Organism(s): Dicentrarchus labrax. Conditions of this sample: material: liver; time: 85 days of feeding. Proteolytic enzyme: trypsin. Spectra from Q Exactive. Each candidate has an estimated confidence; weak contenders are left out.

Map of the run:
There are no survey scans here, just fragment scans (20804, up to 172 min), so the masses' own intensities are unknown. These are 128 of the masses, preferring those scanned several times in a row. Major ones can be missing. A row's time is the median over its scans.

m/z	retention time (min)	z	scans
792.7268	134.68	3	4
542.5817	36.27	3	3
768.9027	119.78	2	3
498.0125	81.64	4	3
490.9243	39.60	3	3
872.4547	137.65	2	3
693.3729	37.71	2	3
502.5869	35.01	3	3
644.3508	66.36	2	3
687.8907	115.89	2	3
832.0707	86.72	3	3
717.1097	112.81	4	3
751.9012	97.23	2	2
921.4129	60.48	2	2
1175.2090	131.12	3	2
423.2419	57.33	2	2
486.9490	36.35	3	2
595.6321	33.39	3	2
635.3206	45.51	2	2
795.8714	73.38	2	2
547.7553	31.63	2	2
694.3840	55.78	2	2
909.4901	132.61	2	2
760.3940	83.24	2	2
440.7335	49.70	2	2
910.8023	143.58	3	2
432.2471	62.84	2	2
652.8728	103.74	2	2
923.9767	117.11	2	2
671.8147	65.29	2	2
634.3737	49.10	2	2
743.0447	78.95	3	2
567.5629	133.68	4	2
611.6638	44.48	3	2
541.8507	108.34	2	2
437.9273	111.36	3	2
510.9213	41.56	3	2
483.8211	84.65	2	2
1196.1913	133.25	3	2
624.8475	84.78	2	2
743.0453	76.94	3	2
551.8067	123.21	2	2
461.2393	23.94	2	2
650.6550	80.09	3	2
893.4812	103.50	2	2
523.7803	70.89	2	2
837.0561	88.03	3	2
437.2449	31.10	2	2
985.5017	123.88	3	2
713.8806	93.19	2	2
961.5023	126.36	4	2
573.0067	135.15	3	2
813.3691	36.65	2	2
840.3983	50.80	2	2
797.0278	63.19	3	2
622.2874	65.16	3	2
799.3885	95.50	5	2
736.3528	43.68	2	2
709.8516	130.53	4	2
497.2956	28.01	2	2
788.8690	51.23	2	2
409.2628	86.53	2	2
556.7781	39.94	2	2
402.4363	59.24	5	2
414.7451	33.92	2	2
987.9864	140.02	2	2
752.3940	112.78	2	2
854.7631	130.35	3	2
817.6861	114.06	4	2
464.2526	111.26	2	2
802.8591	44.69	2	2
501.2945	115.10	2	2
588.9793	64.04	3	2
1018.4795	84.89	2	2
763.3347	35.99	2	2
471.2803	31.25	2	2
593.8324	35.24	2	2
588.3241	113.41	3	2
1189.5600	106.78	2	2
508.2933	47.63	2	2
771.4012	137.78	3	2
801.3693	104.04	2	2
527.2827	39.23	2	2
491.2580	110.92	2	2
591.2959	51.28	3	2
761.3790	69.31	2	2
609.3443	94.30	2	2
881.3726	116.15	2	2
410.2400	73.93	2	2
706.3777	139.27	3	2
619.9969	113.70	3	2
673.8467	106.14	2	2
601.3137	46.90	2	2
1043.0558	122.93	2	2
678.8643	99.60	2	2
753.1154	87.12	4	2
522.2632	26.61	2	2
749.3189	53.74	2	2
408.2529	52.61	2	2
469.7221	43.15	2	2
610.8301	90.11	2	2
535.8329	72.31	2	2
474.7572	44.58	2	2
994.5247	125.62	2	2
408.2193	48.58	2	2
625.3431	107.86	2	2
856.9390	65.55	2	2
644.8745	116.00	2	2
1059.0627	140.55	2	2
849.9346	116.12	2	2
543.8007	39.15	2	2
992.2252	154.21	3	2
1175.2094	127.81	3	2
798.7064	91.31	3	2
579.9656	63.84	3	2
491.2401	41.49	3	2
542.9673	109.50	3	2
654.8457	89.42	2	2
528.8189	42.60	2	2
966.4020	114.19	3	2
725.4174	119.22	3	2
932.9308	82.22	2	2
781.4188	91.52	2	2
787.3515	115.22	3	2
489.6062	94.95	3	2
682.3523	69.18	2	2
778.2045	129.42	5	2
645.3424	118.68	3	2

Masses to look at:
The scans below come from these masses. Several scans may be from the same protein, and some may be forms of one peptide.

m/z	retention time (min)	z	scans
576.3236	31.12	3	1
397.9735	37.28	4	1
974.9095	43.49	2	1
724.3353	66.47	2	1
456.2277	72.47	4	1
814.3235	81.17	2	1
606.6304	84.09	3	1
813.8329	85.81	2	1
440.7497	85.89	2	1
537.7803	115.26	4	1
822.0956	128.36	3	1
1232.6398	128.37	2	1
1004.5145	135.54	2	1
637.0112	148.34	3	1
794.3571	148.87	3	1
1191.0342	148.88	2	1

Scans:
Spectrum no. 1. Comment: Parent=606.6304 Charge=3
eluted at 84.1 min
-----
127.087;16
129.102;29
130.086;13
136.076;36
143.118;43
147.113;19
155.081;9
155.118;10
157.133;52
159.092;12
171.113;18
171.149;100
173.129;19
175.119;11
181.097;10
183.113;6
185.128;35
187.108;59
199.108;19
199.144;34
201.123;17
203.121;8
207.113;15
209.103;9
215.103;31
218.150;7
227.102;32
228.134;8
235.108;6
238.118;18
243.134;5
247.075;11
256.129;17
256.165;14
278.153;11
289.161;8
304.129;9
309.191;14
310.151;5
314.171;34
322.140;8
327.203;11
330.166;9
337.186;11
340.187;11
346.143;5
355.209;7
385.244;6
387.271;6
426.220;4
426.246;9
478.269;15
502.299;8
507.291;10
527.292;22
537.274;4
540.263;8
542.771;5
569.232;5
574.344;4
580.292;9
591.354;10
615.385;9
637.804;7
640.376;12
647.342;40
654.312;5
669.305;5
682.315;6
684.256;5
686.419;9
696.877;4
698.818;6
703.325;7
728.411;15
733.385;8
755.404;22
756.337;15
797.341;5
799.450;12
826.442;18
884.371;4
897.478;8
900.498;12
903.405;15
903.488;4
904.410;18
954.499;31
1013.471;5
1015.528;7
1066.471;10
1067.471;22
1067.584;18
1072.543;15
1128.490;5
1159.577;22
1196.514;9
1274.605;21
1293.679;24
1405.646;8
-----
Fragment matches:
147.11: y1
278.15: y2
478.27: y4
591.35: y5
728.41: y6
799.45: y7
900.50: y8
1015.53: y9
1072.54: y10
1159.58: y11
580.29: y11^2
1274.61: y12
637.80: y12^2
1405.65: y13
703.33: y13^2
199.14: b2
314.17: b3
129.10: y1-H2O
130.09: y1-NH3
171.15: a2
310.15: int(TAH)
346.14: int(DVM)
Putative IDs:
* VVDVMDSGDTAHLSLMK - 0.99

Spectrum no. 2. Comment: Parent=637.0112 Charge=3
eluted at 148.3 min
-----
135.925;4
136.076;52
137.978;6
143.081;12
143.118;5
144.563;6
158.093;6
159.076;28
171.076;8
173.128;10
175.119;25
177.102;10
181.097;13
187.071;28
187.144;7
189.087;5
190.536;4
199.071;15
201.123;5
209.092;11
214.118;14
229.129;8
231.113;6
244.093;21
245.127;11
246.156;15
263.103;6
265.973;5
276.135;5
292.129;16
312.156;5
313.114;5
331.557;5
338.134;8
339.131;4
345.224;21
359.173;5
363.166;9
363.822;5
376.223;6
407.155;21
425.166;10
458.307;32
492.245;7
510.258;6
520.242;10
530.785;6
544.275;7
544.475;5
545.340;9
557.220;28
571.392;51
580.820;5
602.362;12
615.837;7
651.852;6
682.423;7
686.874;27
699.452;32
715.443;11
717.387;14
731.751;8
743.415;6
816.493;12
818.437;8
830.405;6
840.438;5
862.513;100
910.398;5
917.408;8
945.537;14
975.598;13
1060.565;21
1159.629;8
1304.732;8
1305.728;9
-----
Fragment matches:
175.12: y1
246.16: y2
345.22: y3
458.31: y4
571.39: y5
699.45: y6
862.51: y7
975.60: y8
1304.73: y11
187.07: b2
244.09: b3
158.09: y1-NH3
229.13: y2-NH3
682.42: y6-NH3
917.41: b9-NH3
159.08: a2
276.14: int(AGF)
292.13: int(YQ)
492.25: int(NTIY)
136.08: immonium Y
1305.73: y11 isotope
Putative IDs:
* DAGFTLNNTIYQLLVAR - 0.99

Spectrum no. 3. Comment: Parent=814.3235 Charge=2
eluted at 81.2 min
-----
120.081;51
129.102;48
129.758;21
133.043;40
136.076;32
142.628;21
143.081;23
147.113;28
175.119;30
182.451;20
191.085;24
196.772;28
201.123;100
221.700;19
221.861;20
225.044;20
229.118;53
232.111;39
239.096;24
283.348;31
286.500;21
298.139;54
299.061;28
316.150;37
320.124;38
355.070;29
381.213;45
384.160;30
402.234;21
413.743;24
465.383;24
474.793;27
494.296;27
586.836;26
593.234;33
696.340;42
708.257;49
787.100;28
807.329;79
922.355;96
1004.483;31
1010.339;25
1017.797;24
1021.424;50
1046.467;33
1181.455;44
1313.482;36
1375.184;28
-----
Fragment matches:
175.12: y1
593.23: y4
708.26: y5
807.33: y6
922.36: y7
1021.42: y8
1181.46: y9
229.12: b2
316.15: b3
298.14: b3-H2O
201.12: a2
133.04: immonium C(cam)
Putative IDs:
* DLSMC(+57.02)VDVDEC(+57.02)ER - 0.99

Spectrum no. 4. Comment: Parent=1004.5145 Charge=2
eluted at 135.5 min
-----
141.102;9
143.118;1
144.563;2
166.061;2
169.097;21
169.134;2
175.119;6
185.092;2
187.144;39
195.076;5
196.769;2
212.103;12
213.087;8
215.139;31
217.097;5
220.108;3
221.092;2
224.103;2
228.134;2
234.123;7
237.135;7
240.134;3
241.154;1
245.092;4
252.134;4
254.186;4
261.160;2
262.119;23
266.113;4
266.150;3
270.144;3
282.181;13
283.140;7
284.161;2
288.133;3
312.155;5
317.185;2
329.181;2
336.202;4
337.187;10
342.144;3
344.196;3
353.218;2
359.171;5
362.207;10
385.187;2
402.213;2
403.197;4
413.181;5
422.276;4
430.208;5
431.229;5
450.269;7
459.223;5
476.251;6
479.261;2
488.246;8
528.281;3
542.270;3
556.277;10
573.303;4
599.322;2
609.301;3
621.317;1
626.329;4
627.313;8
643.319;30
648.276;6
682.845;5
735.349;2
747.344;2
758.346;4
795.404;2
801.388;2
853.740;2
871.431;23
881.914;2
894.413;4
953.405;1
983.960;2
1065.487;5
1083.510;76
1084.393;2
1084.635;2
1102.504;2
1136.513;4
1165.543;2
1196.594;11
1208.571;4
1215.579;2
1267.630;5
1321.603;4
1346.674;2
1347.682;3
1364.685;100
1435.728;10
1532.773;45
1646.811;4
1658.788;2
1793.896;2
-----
Fragment matches:
175.12: y1
542.27: y4
643.32: y5
758.35: y6
871.43: y7
1083.51: y9
1196.59: y10
1267.63: y11
1364.69: y12
682.85: y12^2
1435.73: y13
1532.77: y14
1646.81: y15
1793.90: y16
215.14: b2
362.21: b3
476.25: b4
573.30: b5
1346.67: y12-H2O
344.20: b3-H2O
459.22: b4-NH3
556.28: b5-NH3
626.33: b6-H2O
627.31: b6-NH3
795.40: b8-NH3
1347.68: b13-H2O
187.14: a2
141.10: int(PA-CO)
169.10: int(PA)
185.09: int(PD-CO)
212.10: int(NP)
213.09: int(PD)
234.12: int(FN-CO)
240.13: int(APA)
261.16: int(IF)
262.12: int(FN)
266.15: int(PAP)
282.18: int(PAI)
283.14: int(NPA)
337.19: int(PAPA)
353.22: int(APAI)
359.17: int(FNP)
430.21: int(FNPA)
450.27: int(PAPAI)
Putative IDs:
* TIFNPAPAIPDLDTGFYR - 0.99

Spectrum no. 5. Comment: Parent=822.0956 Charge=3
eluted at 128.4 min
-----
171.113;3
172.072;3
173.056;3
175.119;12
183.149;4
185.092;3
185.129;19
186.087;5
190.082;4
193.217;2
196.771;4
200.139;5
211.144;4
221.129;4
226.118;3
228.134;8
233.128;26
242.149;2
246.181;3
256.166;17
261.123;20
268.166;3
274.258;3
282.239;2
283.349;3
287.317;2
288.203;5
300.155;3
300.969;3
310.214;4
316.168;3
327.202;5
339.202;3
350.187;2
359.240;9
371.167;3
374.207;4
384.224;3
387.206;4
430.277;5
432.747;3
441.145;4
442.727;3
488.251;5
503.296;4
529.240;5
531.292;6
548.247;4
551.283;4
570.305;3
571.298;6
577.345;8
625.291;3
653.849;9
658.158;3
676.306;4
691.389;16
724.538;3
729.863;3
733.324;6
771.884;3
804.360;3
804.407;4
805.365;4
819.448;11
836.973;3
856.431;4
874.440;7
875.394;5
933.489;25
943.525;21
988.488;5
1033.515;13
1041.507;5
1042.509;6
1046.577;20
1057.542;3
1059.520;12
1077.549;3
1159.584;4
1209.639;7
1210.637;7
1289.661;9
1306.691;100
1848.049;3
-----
Fragment matches:
175.12: y1
288.20: y2
359.24: y3
430.28: y4
577.35: y5
691.39: y6
819.45: y7
933.49: y8
1046.58: y9
1209.64: y10
1306.69: y11
653.85: y11^2
185.13: b2
256.17: b3
327.20: b4
384.22: b5
531.29: b6
874.44: b10
988.49: b11
1059.52: b12
1289.66: y11-NH3
570.31: b7-H2O
856.43: b10-H2O
1041.51: b12-H2O
503.30: a6
171.11: int(AV)
186.09: int(NA)
200.14: int(LN-CO)
228.13: int(LN)
233.13: int(PY-CO)
261.12: int(PY)
268.17: int(AVP)
371.17: int(NANA)
374.21: int(PYL)
488.25: int(PYLN)
1042.51: b12-H2O isotope
1210.64: y10 isotope
Putative IDs:
* ALAAGFGTNANAVPYLNQNFAALR - 0.99

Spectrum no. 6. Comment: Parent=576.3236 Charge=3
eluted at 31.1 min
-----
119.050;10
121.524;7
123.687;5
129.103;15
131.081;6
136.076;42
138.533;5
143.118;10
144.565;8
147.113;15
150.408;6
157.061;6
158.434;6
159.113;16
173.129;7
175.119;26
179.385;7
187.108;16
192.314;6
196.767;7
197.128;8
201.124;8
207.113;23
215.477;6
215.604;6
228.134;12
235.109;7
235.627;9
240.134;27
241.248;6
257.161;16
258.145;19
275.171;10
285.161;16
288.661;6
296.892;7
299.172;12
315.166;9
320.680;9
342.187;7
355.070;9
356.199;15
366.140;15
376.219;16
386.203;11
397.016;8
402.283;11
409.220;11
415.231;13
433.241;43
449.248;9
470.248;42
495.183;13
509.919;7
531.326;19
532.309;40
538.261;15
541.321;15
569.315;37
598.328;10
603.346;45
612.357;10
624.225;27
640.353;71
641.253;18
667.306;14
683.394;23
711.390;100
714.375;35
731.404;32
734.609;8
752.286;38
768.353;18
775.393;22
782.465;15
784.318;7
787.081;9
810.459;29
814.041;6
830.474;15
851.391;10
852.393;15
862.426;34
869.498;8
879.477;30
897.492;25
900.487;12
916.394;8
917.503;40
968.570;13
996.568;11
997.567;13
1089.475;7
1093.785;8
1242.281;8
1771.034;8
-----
Fragment matches:
147.11: y1
275.17: y2
376.22: y3
433.24: y4
532.31: y5
603.35: y6
731.40: y7
830.47: y8
917.50: y9
342.19: b3
470.25: b4
235.63: b4^2
569.32: b5
285.16: b5^2
640.35: b6
320.68: b6^2
711.39: b7
356.20: b7^2
810.46: b8
897.49: b9
449.25: b9^2
996.57: b10
598.33: b12^2
129.10: y1-H2O
257.16: y2-H2O
258.15: y2-NH3
415.23: y4-H2O
714.38: y7-NH3
900.49: y9-NH3
879.48: b9-H2O
541.32: a5
612.36: a6
683.39: a7
782.47: a8
869.50: a9
968.57: a10
159.11: int(VS-CO)
187.11: int(VS)
228.13: int(QV)
299.17: int(QVA)
315.17: int(SVQ)
386.20: int(SVQA)
997.57: b10 isotope
Putative IDs:
* RANQVAAVSVQAVGTQK - 0.99

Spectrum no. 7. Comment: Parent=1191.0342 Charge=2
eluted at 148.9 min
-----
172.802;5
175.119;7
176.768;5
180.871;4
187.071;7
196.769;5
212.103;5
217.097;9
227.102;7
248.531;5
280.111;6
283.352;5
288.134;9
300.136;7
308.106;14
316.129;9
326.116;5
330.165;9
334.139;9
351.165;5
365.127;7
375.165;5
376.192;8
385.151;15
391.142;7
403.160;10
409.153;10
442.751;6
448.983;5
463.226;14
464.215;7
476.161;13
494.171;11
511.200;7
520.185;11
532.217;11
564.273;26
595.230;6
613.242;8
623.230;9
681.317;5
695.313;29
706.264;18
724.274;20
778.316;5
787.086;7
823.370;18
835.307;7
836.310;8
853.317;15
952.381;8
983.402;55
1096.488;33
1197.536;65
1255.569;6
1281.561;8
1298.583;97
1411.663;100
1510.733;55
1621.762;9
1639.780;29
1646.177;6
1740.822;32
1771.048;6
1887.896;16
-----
Fragment matches:
175.12: y1
376.19: y3
463.23: y4
564.27: y5
695.31: y6
823.37: y7
983.40: y8
1096.49: y9
1197.54: y10
1298.58: y11
1411.66: y12
1510.73: y13
1639.78: y14
1740.82: y15
1887.90: y16
187.07: b2
334.14: b3
494.17: b4
1281.56: y11-NH3
1621.76: y14-H2O
316.13: b3-H2O
476.16: b4-H2O
623.23: b5-H2O
724.27: b6-H2O
853.32: b7-H2O
952.38: b8-H2O
280.11: int(FC(+57.02)-CO)
308.11: int(FC(+57.02))
330.17: int(TEV)
365.13: int(GFC(+57.02))
391.14: int(C(+57.02)FT-H2O)
409.15: int(C(+57.02)FT)
Putative IDs:
* EGFC(+57.02)FTEVLTTLC(+57.02)QMTSSNR - 0.99

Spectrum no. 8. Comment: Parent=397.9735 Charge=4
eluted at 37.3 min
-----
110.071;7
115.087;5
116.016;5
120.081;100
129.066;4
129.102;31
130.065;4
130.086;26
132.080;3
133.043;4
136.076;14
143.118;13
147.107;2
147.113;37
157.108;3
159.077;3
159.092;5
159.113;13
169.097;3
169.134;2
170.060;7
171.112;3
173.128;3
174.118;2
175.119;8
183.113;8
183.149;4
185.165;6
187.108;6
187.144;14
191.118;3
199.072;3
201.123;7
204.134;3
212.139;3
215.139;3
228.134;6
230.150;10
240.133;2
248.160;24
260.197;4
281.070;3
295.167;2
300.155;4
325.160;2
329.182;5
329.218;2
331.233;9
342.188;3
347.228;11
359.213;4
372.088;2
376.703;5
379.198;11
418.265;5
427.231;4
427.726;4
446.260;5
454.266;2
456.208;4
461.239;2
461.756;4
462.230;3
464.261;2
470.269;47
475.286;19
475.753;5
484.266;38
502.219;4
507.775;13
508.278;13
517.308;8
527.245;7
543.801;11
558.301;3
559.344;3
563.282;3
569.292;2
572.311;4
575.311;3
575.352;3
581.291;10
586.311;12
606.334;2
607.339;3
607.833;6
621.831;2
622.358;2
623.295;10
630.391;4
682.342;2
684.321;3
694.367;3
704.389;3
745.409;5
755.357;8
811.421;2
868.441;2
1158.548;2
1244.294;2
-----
Fragment matches:
147.11: y1
248.16: y2
347.23: y3
174.12: y3^2
418.27: y4
475.29: y5
622.36: y6
342.19: b3
502.22: b4
379.20: b6^2
427.73: b7^2
484.27: b8^2
586.31: b10^2
621.83: b11^2
129.10: y1-H2O
130.09: y1-NH3
230.15: y2-H2O
329.22: y3-H2O
201.12: y4-NH3^2
325.16: b3-NH3
475.75: b8-NH3^2
129.07: int(GA)
143.12: int(AV-CO)
171.11: int(AV)
228.13: int(GAV)
329.18: int(GAVT)
120.08: immonium F
133.04: immonium C(cam)
Putative IDs:
* RGQC(+57.02)VRPLFGAVTK - 0.99

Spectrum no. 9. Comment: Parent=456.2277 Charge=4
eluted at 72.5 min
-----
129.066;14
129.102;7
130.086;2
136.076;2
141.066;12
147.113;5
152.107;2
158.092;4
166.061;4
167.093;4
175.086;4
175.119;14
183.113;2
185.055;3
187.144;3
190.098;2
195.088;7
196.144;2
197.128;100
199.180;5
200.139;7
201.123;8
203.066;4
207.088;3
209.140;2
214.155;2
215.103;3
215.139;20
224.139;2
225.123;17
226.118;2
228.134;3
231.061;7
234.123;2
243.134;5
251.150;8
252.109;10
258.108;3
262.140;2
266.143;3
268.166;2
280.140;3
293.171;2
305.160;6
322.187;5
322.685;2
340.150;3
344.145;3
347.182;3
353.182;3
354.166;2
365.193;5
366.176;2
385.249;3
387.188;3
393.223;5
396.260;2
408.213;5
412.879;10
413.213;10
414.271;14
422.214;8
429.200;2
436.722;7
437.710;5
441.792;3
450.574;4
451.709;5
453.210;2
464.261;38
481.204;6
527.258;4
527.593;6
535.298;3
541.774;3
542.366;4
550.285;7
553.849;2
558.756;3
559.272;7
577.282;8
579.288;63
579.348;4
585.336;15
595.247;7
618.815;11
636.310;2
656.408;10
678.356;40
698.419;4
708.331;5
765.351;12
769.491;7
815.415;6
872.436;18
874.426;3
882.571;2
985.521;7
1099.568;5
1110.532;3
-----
Fragment matches:
175.12: y1
322.19: y2
393.22: y3
464.26: y4
579.29: y5
678.36: y6
815.42: y7
408.21: y7^2
872.44: y8
436.72: y8^2
985.52: y9
1099.57: y10
550.29: y10^2
618.82: y11^2
412.88: y11^3
450.57: y12^3
527.26: y14^3
243.13: b2
158.09: y1-NH3
305.16: y2-NH3
541.77: y10-NH3^2
225.12: b2-H2O
340.15: b3-H2O
215.14: a2
167.09: int(GH-CO)
195.09: int(GH)
200.14: int(NI-CO)
203.07: int(DD-CO)
215.10: int(VD)
228.13: int(NI)
231.06: int(DD)
251.15: int(IH)
252.11: int(HN)
258.11: int(DAA)
344.15: int(LDD)
365.19: int(IHN)
366.18: int(DIH)
422.21: int(HNIG)
481.20: int(DDIH)
413.21: y11^3 isotope
527.59: y14^3 isotope
Putative IDs:
* ELDDIHNIGHVDAAFR - 0.99
Further peaks fit a co-eluting peptide: QLELLLNKPGLK, 3+, precursor 455.95. Ions: y1 147.11, y4 414.27, y5 542.37, y6 656.41, y7 769.49, y8 882.57

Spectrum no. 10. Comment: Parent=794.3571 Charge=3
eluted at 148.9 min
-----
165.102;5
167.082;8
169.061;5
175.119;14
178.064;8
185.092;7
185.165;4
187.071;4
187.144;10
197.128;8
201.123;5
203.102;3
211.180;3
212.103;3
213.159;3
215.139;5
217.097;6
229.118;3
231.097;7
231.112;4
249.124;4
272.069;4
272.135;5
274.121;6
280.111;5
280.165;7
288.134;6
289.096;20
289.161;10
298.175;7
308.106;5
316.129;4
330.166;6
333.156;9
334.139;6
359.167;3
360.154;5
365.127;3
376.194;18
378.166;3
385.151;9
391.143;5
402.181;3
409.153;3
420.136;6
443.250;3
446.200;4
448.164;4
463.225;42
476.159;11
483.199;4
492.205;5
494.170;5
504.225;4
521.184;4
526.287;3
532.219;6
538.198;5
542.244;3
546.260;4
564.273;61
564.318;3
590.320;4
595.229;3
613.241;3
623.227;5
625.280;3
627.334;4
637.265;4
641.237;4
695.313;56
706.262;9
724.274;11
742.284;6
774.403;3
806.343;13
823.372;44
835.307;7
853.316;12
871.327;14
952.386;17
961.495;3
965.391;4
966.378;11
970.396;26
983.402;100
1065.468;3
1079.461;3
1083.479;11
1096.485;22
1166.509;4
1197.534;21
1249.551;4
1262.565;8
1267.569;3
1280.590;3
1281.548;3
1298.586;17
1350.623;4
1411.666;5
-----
Same neutral mass as scan 7, at another charge and at about the same time. Recurring here: scan 7's y5, y6, y7, y8, y9, y10, y11 and y12.
Fragment matches:
175.12: y1
289.16: y2
376.19: y3
463.23: y4
564.27: y5
695.31: y6
823.37: y7
983.40: y8
492.21: y8^2
1096.49: y9
1197.53: y10
1298.59: y11
1411.67: y12
187.07: b2
334.14: b3
494.17: b4
641.24: b5
742.28: b6
871.33: b7
970.40: b8
1083.48: b9
272.14: y2-NH3
359.17: y3-NH3
446.20: y4-NH3
546.26: y5-H2O
806.34: y7-NH3
965.39: y8-H2O
966.38: y8-NH3
483.20: y8-H2O^2
1079.46: y9-NH3
1281.55: y11-NH3
169.06: b2-H2O
316.13: b3-H2O
476.16: b4-H2O
623.23: b5-H2O
724.27: b6-H2O
853.32: b7-H2O
952.39: b8-H2O
1065.47: b9-H2O
1166.51: b10-H2O
1267.57: b11-H2O
613.24: a5
185.09: int(TT-H2O)
185.17: int(VL-CO)
187.14: int(LT-CO)
197.13: int(LT-H2O)
201.12: int(EV-CO)
203.10: int(TT)
213.16: int(VL)
215.14: int(LT)
229.12: int(EV)
231.10: int(TE)
231.11: int(FT-H2O)
249.12: int(FT)
274.12: int(LC(+57.02))
280.11: int(FC(+57.02)-CO)
289.10: int(C(+57.02)Q)
308.11: int(FC(+57.02))
330.17: int(TEV)
360.15: int(FTE-H2O)
365.13: int(GFC(+57.02))
378.17: int(FTE)
391.14: int(C(+57.02)FT-H2O)
402.18: int(LC(+57.02)Q)
409.15: int(C(+57.02)FT)
420.14: int(C(+57.02)QM)
443.25: int(TEVL)
521.18: int(C(+57.02)QMT)
538.20: int(C(+57.02)FTE)
Putative IDs:
* EGFC(+57.02)FTEVLTTLC(+57.02)QMTSSNR - 0.99

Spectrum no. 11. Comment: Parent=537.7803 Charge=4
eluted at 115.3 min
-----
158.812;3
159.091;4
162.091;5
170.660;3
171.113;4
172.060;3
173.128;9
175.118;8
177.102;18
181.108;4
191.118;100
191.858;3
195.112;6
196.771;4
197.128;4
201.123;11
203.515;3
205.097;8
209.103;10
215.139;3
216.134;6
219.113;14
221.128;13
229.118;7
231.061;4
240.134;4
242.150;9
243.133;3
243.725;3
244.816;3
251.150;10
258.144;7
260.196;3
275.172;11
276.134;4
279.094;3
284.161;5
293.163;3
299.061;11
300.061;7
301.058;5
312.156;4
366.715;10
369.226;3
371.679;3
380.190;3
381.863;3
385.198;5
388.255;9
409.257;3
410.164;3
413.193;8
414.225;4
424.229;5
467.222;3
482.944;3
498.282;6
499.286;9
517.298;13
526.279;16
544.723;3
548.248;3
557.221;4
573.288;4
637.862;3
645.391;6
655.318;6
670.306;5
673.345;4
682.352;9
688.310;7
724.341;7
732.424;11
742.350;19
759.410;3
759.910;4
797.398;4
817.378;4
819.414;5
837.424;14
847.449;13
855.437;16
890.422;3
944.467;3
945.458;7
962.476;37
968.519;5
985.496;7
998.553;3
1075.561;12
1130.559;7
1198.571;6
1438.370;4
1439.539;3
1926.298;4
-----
Fragment matches:
275.17: y2
388.26: y3
517.30: y4
645.39: y5
732.42: y6
366.72: y6^2
244.82: y6^3
847.45: y7
424.23: y7^2
962.48: y8
1075.56: y9
759.41: y13^2
219.11: b2
276.13: b3
258.14: y2-NH3
499.29: y4-H2O
944.47: y8-H2O
945.46: y8-NH3
819.41: y14-NH3^2
191.12: a2
380.19: int(HLE)
413.19: int(GFAH)
467.22: int(HLES)
759.91: y13^2 isotope
Putative IDs:
* AFGFAHLESLLDDSKELQK - 0.99

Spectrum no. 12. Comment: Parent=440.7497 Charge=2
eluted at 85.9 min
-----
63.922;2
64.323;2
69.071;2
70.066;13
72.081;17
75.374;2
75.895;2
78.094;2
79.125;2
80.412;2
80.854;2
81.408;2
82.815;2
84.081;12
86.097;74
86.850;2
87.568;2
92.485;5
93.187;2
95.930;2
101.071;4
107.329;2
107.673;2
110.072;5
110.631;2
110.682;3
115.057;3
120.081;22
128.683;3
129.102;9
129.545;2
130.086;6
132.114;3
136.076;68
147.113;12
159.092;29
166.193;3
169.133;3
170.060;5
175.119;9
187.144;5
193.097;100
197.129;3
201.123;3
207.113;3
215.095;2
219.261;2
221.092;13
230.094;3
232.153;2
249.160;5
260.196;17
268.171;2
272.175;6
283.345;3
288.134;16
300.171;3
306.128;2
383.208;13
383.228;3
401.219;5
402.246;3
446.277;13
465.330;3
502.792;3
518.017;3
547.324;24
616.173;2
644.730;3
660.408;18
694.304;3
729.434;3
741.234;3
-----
Fragment matches:
147.11: y1
260.20: y2
446.28: y3
547.32: y4
660.41: y5
221.09: b2
129.10: y1-H2O
130.09: y1-NH3
193.10: a2
272.18: int(WL-CO)
288.13: int(TW)
300.17: int(WL)
383.21: int(ITW-H2O)
401.22: int(ITW)
84.08: immonium K-NH3
86.10: immonium L/I
136.08: immonium Y
159.09: immonium W
Putative IDs:
* GYITWLK - 0.99

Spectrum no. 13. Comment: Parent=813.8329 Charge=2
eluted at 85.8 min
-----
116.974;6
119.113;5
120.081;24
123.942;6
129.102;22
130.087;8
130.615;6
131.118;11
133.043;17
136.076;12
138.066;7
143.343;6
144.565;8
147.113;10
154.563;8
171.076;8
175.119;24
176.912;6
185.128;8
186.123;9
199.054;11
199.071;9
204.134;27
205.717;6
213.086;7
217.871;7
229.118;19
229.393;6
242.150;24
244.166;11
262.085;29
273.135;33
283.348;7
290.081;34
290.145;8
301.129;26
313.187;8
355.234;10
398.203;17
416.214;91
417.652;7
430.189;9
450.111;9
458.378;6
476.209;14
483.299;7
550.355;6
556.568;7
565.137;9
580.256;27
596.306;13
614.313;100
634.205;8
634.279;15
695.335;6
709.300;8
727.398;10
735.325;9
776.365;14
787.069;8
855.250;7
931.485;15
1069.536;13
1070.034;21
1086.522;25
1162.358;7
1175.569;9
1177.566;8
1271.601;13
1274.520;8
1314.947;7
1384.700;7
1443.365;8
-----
Fragment matches:
147.11: y1
204.13: y2
416.21: y4
614.31: y6
727.40: y7
931.49: y9
1177.57: y11
290.08: b2
450.11: b3
565.14: b4
129.10: y1-H2O
130.09: y1-NH3
186.12: y2-H2O
398.20: y4-H2O
596.31: y6-H2O
133.04: a1
262.09: a2
213.09: int(PD)
120.08: immonium F
Putative IDs:
* C(+57.02)EC(+57.02)DMGFIPTPDGK - 0.99

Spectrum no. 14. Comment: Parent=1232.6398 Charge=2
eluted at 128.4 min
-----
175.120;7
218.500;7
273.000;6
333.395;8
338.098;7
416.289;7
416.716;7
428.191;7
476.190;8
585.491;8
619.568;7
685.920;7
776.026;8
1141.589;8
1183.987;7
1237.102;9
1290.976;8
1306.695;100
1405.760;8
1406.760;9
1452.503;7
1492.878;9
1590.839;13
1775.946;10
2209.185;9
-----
Fragment matches:
175.12: y1
1306.70: y11
1405.76: y12
1590.84: y14
1775.95: y16
1406.76: y12 isotope
Putative IDs:
* ALAAGFGTNANAVPYLNQNFAALR - 0.60

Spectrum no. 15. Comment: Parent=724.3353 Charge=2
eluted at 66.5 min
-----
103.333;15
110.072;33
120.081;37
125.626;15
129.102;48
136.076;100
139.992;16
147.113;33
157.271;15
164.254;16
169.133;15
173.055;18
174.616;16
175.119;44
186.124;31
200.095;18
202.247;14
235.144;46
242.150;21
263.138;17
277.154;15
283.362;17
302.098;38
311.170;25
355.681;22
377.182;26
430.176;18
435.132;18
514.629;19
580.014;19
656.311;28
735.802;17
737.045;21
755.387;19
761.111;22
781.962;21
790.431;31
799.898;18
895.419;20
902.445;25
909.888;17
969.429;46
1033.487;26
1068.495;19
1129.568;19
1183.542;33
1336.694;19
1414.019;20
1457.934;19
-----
Fragment matches:
175.12: y1
656.31: y6
902.45: y8
1033.49: y9
173.06: b2
302.10: b3
110.07: immonium H
120.08: immonium F
Putative IDs:
* DGELMFVHSAEGR - 0.99

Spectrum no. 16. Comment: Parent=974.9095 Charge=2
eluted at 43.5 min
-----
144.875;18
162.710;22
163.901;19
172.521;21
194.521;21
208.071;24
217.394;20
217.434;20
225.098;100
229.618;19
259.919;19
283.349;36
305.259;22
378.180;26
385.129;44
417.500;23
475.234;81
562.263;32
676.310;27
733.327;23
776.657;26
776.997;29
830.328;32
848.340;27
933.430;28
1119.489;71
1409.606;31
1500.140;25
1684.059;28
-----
Fragment matches:
378.18: y3
475.23: y4
562.26: y5
676.31: y6
933.43: y8
1119.49: y10
225.10: b2
385.13: b3
830.33: b7
Putative IDs:
* SHC(+57.02)C(+57.02)ATLGEAWNSPC(+57.02)AK - 0.99

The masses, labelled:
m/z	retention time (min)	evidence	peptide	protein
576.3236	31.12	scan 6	RANQVAAVSVQAVGTQK	RBKS
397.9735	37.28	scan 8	RGQC(+57.02)VRPLFGAVTK	fbn1
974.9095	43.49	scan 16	SHC(+57.02)C(+57.02)ATLGEAWNSPC(+57.02)AK	fbn1
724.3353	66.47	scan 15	DGELMFVHSAEGR	capn2b
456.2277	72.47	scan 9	ELDDIHNIGHVDAAFR	hpxb
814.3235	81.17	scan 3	DLSMC(+57.02)VDVDEC(+57.02)ER	fbn1
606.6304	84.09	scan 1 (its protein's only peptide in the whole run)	VVDVMDSGDTAHLSLMK	gyg1a (rests on one peptide)
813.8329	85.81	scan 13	C(+57.02)EC(+57.02)DMGFIPTPDGK	fbn1
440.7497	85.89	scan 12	GYITWLK	FERM domain-containing protein (A0A8C4ILA5)
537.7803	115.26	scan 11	AFGFAHLESLLDDSKELQK	Ubiquitin thioesterase (A0A8C4IJ59)
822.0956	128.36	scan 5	ALAAGFGTNANAVPYLNQNFAALR	capn2b
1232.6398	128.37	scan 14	ALAAGFGTNANAVPYLNQNFAALR (uncertain)	capn2b, if the peptide is right
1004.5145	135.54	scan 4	TIFNPAPAIPDLDTGFYR	RBKS
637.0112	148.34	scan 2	DAGFTLNNTIYQLLVAR	capn2b
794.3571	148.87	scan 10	EGFC(+57.02)FTEVLTTLC(+57.02)QMTSSNR	fbn1
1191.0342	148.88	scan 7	EGFC(+57.02)FTEVLTTLC(+57.02)QMTSSNR	fbn1

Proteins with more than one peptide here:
- Scans 2, 5 and 15: 3 peptides of Calpain 2, (m/II) large subunit b (capn2b, A0A8P4K4G3). These scans cover residues 13-36, 162-174 and 643-659 of its 724 residues. Scan 14 may belong here too.
- Scans 3, 7, 8, 10, 13 and 16: 5 peptides of Fibrillin-1 (fbn1, A0A8P4KN02). These scans cover residues 705-718, 911-927, 1467-1480, 1924-1936 and 2375-2394 of its 2914 residues.
- Scans 4 and 6: 2 peptides of Ribokinase (RBKS, A0A8C4HRY1). These scans cover residues 164-181 and 283-299 of its 312 residues.